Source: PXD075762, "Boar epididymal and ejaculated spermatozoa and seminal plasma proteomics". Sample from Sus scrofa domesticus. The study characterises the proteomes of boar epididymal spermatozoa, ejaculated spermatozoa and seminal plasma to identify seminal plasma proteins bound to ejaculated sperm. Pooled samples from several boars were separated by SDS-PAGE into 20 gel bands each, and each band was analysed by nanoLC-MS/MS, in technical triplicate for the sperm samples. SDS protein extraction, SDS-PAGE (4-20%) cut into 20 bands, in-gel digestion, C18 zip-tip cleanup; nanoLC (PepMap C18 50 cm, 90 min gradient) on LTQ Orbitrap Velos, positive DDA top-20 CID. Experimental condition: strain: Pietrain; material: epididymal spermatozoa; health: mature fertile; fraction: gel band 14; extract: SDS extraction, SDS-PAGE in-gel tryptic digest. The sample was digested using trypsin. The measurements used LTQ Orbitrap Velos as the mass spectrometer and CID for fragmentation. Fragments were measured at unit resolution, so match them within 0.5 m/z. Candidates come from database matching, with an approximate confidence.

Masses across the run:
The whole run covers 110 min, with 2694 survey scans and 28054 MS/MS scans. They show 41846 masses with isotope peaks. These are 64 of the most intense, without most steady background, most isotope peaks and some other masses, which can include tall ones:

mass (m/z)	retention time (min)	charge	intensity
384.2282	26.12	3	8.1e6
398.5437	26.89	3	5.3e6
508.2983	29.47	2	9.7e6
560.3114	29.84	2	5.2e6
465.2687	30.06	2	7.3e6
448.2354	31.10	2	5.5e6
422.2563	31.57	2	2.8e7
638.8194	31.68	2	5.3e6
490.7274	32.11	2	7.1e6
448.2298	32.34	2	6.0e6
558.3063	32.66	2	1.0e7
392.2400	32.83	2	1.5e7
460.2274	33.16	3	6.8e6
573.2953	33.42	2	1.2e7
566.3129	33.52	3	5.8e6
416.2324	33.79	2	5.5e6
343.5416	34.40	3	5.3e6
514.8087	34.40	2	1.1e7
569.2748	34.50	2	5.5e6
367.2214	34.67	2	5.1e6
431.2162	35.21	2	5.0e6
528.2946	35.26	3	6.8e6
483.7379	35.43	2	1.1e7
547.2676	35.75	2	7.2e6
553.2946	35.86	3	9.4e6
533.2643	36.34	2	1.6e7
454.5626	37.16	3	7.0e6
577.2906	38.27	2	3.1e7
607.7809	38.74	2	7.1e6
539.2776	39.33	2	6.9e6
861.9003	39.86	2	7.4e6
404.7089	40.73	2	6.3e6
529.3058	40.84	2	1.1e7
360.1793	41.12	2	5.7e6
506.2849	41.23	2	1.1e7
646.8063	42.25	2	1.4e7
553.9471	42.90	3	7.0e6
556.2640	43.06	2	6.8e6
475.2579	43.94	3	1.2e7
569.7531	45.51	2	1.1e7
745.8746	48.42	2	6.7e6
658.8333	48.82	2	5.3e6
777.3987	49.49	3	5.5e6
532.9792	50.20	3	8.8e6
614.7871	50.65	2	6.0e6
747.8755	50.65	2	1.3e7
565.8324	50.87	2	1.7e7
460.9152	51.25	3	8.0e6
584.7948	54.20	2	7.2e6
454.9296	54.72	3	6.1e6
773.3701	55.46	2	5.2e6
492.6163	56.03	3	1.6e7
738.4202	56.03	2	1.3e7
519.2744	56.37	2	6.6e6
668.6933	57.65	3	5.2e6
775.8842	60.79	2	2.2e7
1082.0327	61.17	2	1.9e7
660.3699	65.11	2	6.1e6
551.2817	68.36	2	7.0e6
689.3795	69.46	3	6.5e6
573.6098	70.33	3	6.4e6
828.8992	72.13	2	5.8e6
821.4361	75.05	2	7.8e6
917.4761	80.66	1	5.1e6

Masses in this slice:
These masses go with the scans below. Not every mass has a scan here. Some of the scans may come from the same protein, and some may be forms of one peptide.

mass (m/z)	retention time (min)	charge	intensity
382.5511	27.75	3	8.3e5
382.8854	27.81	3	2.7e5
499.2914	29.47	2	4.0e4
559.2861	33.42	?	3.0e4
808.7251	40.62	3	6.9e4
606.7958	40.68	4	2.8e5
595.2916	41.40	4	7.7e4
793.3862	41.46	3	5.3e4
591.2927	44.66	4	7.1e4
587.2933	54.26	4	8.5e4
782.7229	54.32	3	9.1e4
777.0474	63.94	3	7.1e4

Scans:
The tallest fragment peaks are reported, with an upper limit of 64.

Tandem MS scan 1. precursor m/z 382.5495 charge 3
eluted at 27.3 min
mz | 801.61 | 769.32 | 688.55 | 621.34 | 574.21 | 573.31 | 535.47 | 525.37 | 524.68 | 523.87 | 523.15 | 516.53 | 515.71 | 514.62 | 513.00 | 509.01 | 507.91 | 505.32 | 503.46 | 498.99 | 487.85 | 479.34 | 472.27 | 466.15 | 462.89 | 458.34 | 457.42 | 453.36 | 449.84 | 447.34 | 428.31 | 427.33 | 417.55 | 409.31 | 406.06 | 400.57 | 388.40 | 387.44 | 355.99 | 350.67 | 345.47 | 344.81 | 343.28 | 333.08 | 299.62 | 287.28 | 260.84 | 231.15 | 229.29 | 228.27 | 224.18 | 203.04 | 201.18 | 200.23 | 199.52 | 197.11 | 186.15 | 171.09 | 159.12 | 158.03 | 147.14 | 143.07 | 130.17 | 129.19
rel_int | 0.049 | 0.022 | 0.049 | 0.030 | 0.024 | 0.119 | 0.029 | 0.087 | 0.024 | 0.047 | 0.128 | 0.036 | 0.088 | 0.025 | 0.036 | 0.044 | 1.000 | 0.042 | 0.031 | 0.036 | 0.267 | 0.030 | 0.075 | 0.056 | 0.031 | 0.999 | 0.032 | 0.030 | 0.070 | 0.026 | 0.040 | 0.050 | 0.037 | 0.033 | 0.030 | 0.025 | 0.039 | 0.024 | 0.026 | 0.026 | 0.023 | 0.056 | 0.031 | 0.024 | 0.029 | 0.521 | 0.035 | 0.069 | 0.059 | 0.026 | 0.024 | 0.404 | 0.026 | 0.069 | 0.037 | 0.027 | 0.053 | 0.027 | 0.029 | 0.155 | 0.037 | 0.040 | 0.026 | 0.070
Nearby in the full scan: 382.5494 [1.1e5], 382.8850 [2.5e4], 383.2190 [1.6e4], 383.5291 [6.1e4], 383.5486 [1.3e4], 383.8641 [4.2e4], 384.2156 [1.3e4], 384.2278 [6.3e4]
Peaks accounted for:
147.14 y1 +K
388.40 y3 +QI
688.55 y6 +DGK
801.61 y7 +I
507.91 y9++ +VN
231.15 b2 +MV
203.04 a2
287.28 y5++ or b5++
458.34 b4 or y8++
573.31 b5 or y5
Peptide candidates:
#1 MVNIDGKQIK: confident, 99%
From: RAB2B, member RAS oncogene family (RAB2B, A0A8D0RT92)

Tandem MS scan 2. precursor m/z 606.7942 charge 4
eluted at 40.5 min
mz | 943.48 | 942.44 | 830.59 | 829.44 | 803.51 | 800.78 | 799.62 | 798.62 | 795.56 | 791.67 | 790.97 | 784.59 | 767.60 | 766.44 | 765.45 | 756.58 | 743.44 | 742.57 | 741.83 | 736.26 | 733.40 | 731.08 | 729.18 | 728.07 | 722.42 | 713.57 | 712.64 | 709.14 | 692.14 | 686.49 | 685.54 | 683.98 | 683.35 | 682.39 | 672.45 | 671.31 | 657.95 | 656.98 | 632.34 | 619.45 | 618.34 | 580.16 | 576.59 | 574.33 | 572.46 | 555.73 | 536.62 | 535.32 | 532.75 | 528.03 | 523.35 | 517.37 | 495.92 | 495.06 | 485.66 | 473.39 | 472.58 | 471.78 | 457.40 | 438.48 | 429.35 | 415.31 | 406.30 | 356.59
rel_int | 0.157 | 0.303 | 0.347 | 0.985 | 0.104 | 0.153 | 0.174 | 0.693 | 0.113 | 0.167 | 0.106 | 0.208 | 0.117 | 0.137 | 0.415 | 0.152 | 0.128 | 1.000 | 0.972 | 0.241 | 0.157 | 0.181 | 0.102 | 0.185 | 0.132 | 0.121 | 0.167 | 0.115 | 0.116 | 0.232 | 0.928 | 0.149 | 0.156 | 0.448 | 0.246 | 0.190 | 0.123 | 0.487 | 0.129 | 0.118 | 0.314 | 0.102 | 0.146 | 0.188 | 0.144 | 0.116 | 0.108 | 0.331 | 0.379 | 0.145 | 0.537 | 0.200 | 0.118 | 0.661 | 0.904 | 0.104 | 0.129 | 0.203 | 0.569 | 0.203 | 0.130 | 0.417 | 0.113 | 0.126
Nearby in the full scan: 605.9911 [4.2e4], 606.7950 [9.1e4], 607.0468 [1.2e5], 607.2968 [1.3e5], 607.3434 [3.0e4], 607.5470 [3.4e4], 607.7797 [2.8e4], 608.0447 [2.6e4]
Peaks accounted for:
406.30 y4
535.32 y5 +E
682.39 y6 +M(ox)
829.44 y7 +F
942.44 y8 +I
803.51 y14++
415.31 b3 +REE
672.45 b6 +GEA
656.98 b11++
685.54 b12++ +G
457.40 b12+++
741.83 b13++ +L
495.06 b13+++
798.62 b14++ +I
532.75 b14+++
517.37 y5-H2O
683.35 y6 13C
830.59 y7 13C
943.48 y8 13C
Peptide candidates:
#1 REEGEAFAREHGLIFM(ox)ETSAK: confident, 99%
From: RAB2B, member RAS oncogene family (RAB2B, A0A8D0RT92)

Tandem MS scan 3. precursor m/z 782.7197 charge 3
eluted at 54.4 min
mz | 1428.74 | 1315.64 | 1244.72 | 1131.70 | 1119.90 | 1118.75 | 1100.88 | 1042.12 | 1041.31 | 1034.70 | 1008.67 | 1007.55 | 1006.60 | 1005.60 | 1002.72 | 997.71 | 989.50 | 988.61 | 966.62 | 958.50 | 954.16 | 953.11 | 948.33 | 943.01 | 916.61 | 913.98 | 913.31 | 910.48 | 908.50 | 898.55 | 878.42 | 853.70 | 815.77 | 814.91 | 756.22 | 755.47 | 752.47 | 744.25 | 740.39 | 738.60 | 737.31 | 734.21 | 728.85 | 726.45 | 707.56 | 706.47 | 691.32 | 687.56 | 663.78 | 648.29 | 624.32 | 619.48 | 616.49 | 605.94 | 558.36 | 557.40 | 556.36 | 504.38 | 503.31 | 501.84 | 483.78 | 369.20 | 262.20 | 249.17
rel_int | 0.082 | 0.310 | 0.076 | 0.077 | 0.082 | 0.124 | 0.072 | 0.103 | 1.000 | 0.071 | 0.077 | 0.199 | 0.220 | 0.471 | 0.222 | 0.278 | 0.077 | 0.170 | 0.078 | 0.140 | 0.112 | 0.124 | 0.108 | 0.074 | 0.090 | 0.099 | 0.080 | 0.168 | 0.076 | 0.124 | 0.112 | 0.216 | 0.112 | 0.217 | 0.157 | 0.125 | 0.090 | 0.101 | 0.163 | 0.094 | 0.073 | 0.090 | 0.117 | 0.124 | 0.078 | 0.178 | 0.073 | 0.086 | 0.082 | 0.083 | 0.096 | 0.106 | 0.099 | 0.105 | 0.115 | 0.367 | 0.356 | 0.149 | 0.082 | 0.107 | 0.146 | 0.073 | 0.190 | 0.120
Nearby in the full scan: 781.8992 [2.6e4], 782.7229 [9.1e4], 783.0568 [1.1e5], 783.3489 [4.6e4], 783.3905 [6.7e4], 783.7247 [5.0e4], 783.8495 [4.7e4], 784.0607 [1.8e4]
Peaks accounted for:
262.20 y2 +SR
504.38 y4 +LE
619.48 y5 +D
706.47 y6 +S
1005.60 y9 +GNK
503.31 y9++
1118.75 y10 +I
616.49 y11++ +L
738.60 y13++ +IM
853.70 y15++ +MV
910.48 y16++ +N
997.71 y18++ +SS
1041.31 y19++ +S
740.39 y20+++ +H
1100.88 y20-H2O++
249.17 b2-NH3
624.32 b6-NH3
966.62 b9-H2O
605.94 b11-H2O++
988.61 y18-H2O++ or y9-NH3
707.56 y6 13C
1006.60 y9 13C
1119.90 y10 13C
Peptide candidates:
#1 QHSSSNMVIMLIGNKSDLESR: confident, 99%
From: RAB2B, member RAS oncogene family (RAB2B, A0A8D0RT92)

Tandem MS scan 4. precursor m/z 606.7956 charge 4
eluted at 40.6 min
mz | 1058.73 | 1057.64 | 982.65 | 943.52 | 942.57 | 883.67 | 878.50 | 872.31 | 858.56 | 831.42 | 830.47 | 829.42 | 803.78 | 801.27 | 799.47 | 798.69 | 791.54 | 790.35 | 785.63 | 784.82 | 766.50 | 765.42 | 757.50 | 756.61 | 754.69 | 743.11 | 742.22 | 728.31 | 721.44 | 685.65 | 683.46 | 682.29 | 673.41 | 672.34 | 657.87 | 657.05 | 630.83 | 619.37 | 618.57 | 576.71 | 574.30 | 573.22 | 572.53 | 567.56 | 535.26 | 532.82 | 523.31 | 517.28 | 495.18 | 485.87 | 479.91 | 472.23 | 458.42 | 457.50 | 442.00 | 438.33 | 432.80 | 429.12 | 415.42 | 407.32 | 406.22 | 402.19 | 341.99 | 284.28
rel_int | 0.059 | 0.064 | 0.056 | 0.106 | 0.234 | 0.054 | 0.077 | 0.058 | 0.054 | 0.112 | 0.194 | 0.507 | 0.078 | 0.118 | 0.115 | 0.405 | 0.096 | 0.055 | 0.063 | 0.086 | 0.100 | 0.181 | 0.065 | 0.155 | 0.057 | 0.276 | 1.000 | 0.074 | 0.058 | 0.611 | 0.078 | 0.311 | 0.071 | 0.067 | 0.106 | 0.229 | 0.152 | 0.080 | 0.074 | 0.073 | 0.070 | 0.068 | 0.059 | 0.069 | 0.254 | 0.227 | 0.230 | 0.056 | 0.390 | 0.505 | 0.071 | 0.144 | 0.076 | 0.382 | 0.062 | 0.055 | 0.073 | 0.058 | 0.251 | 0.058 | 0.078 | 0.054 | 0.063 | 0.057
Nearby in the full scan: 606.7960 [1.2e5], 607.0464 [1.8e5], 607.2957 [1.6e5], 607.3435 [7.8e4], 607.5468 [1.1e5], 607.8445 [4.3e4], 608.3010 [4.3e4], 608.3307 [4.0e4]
The same precursor as scan 2 and at about the same time. Shared peaks include scan 2's b13+++, b14++, b14+++, y4, y5, y6, y7 and y8.
Peaks accounted for:
406.22 y4
535.26 y5 +E
682.29 y6 +M(ox)
829.42 y7 +F
415.42 y7++
942.57 y8 +I
472.23 b4
672.34 b6 +EA
657.05 b11++
685.65 b12++ +G
457.50 b12+++
742.22 b13++ +L
495.18 b13+++
798.69 b14++ +I
532.82 b14+++
630.83 b16+++ +FM(ox)
517.28 y5-H2O
683.46 y6 13C
830.47 y7 13C
943.52 y8 13C
Peptide candidates:
#1 REEGEAFAREHGLIFM(ox)ETSAK: confident, 99%
From: RAB2B, member RAS oncogene family (RAB2B, A0A8D0RT92)

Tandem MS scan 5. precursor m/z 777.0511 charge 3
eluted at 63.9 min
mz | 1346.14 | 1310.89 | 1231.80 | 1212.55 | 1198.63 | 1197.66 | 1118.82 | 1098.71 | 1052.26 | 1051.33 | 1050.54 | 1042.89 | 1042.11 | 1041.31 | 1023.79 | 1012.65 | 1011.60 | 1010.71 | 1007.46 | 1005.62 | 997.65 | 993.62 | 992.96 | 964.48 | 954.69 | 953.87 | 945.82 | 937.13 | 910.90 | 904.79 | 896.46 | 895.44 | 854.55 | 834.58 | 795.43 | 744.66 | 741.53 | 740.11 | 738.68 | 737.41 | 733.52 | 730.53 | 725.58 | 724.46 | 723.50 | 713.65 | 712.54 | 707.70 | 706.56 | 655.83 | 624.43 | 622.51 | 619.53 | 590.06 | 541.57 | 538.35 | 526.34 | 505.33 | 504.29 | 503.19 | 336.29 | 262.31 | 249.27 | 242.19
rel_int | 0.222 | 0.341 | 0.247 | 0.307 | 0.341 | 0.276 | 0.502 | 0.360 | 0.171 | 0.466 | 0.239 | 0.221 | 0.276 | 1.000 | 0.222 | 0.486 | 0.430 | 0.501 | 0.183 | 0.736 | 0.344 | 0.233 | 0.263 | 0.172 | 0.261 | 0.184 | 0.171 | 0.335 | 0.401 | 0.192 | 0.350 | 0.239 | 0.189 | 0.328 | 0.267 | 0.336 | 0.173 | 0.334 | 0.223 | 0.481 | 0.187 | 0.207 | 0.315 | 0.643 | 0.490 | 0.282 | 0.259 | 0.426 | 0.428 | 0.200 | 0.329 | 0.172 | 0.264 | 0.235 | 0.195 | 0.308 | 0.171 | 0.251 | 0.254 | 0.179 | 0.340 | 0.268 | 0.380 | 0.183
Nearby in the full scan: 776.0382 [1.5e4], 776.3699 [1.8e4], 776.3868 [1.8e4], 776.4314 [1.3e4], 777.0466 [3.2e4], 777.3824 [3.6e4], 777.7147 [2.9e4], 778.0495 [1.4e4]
Against scan 3, this peptide measures about 17.01 Da lighter. The peaks in common include scan 3's y5, y6, y9, y10, y13++, y16++, y18++ and y19++.
Peaks accounted for:
262.31 y2 +SR
504.29 y4 +LE
619.53 y5 +D
706.56 y6 +S
834.58 y7 +K
1005.62 y9 +GN
1118.82 y10 +I
1231.80 y11 +L
738.68 y13++ +IM
910.90 y16++ +NMV
997.65 y18++ +SS
1041.31 y19++ +S
249.27 b2 +(pyro)-QH
336.29 b3 +S
624.43 b6 +SSN
854.55 b8 +MV
1098.71 b10 +IM
737.41 b7-H2O
904.79 b17-H2O++
Peptide candidates:
#1 (pyro)-QHSSSNMVIMLIGNKSDLESR: confident, 99%
From: RAB2B, member RAS oncogene family (RAB2B, A0A8D0RT92)

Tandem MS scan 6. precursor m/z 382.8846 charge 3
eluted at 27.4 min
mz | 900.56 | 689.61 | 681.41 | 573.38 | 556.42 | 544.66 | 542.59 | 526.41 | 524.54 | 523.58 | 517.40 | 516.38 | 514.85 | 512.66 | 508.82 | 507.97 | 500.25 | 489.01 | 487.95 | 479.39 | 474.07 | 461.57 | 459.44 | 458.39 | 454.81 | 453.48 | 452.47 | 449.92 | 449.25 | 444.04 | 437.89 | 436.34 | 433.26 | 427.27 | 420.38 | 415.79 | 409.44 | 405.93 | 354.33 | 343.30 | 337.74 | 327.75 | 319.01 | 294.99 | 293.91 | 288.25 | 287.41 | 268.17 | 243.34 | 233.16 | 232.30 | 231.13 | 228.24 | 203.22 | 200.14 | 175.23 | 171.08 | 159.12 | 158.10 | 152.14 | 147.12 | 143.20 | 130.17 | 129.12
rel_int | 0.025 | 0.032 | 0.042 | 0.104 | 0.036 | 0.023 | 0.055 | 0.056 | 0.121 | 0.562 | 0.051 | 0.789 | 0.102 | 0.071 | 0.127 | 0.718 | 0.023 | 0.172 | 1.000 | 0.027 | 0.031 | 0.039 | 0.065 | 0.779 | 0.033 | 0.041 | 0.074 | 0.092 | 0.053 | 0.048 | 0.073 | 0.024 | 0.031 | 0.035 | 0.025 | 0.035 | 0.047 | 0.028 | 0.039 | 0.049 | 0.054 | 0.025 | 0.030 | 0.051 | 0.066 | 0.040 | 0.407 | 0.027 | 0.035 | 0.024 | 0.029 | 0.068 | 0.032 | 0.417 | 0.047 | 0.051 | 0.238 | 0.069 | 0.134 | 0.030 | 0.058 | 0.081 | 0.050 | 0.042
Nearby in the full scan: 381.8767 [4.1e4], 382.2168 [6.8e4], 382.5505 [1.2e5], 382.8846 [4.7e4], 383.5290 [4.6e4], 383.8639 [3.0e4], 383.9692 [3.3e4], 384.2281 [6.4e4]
Peaks accounted for:
147.12 y1 +K
516.38 y4 +KQI
458.39 y8++
507.97 y9++ +V
231.13 b2 +MV
500.25 b9++
129.12 y1-H2O
203.22 a2
287.41 y5++ or b5++
573.38 y5 or b5
517.40 y4 13C
Peptide candidates:
#1 MVNIDGKQIK picked at isotope +1: probable, 90%
From: RAB2B, member RAS oncogene family (RAB2B, A0A8D0RT92)

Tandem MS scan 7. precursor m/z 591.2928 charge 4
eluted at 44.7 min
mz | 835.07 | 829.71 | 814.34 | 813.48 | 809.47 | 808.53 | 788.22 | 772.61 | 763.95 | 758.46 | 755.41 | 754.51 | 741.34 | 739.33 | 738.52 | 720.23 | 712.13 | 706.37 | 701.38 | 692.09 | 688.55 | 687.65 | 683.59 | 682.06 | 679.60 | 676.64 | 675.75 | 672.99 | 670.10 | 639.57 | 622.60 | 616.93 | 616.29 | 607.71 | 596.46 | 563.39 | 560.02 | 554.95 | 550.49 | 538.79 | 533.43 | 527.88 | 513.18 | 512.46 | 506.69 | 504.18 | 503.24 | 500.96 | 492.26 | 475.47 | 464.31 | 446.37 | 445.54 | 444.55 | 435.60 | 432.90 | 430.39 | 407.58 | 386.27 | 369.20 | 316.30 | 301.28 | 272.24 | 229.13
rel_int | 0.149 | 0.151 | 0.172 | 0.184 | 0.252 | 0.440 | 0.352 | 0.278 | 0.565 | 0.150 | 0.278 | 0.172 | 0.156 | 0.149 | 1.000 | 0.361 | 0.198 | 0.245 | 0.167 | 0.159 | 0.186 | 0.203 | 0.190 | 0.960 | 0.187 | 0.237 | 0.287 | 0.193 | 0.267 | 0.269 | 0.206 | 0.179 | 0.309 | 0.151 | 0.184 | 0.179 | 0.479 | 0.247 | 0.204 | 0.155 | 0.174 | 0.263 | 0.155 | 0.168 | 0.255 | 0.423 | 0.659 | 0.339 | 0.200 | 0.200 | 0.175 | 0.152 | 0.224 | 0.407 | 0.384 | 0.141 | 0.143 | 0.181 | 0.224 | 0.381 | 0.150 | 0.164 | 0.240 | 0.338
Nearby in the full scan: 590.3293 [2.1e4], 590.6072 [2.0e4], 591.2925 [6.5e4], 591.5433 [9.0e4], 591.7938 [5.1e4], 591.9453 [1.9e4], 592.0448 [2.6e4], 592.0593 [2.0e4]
Against scan 3, this peptide measures about 16.00 Da heavier. Recurring here: scan 3's y6, y9++, y11++ and y13++.
Peaks accounted for:
706.37 y6
503.24 y9++ +GNK
560.02 y10++ +I
616.29 y11++ +L
682.06 y12++ +M
738.52 y13++ +I
500.96 b9++
679.60 b12++ +MLI
788.22 b7 or y14++
Peptide candidates:
#1 QHSSSNM(ox)VIMLIGNKSDLESR: probable, 85%
From: RAB2B, member RAS oncogene family (RAB2B, A0A8D0RT92)

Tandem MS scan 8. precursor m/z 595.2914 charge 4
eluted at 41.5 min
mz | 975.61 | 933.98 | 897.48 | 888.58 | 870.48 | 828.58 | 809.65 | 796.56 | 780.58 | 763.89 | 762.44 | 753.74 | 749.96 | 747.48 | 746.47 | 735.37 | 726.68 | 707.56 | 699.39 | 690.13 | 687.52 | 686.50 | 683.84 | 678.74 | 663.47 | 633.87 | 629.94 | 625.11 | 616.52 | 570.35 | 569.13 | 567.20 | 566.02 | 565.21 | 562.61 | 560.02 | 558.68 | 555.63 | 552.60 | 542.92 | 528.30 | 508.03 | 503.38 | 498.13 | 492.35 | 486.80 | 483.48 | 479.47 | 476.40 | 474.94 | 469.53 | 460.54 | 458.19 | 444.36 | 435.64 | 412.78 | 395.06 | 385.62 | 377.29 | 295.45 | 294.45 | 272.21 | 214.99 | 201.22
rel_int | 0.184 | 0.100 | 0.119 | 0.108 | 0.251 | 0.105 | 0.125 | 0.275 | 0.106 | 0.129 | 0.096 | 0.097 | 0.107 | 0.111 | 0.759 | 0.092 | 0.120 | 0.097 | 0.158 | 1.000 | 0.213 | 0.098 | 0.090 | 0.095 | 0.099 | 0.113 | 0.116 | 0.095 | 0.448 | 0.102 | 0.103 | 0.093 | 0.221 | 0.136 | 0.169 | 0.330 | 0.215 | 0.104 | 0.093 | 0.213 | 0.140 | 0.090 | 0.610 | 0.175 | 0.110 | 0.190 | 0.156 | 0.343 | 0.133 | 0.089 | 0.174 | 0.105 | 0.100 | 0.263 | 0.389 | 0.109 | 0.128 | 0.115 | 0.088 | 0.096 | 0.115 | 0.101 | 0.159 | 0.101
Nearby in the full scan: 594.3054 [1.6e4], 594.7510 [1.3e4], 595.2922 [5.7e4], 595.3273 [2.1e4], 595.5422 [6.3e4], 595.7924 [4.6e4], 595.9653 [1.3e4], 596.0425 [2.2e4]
Against scan 7, the neutral mass is about 15.99 Da heavier. Shared peaks include that scan's y9++, y10++ and y11++. Shifted by that mass, divided by the ion's charge: that scan's b12++ to 687.52, y12++ to 690.13, y13++ to 746.47.
Peaks accounted for:
474.94 y8++
503.38 y9++ +G
560.02 y10++ +I
616.52 y11++ +L
690.13 y12++ +M(ox)
746.47 y13++ +I
444.36 b8++
687.52 b12++
Peptide candidates:
#1 QHSSSNM(ox)VIM(ox)LIGNKSDLESR: confident, 98%
From: RAB2B, member RAS oncogene family (RAB2B, A0A8D0RT92)

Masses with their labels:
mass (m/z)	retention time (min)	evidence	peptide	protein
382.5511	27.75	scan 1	MVNIDGKQIK	RAB2B
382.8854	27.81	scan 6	MVNIDGKQIK picked at isotope +1	RAB2B
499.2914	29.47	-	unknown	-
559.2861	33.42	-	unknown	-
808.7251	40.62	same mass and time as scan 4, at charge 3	REEGEAFAREHGLIFM(ox)ETSAK	RAB2B
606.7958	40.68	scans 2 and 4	REEGEAFAREHGLIFM(ox)ETSAK	RAB2B
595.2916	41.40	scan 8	QHSSSNM(ox)VIM(ox)LIGNKSDLESR	RAB2B
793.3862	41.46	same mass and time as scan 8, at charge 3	QHSSSNM(ox)VIM(ox)LIGNKSDLESR	RAB2B
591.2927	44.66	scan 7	QHSSSNM(ox)VIMLIGNKSDLESR	RAB2B
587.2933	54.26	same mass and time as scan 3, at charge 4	QHSSSNMVIMLIGNKSDLESR	RAB2B
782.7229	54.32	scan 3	QHSSSNMVIMLIGNKSDLESR	RAB2B
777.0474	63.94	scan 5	(pyro)-QHSSSNMVIMLIGNKSDLESR	RAB2B

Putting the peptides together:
- Scans 1, 2, 3, 4, 5, 6, 7 and 8: 3 peptides of RAB2B, member RAS oncogene family (RAB2B, A0A8D0RT92). These scans cover residues 47-56, 106-126 and 131-151 of its 216 residues.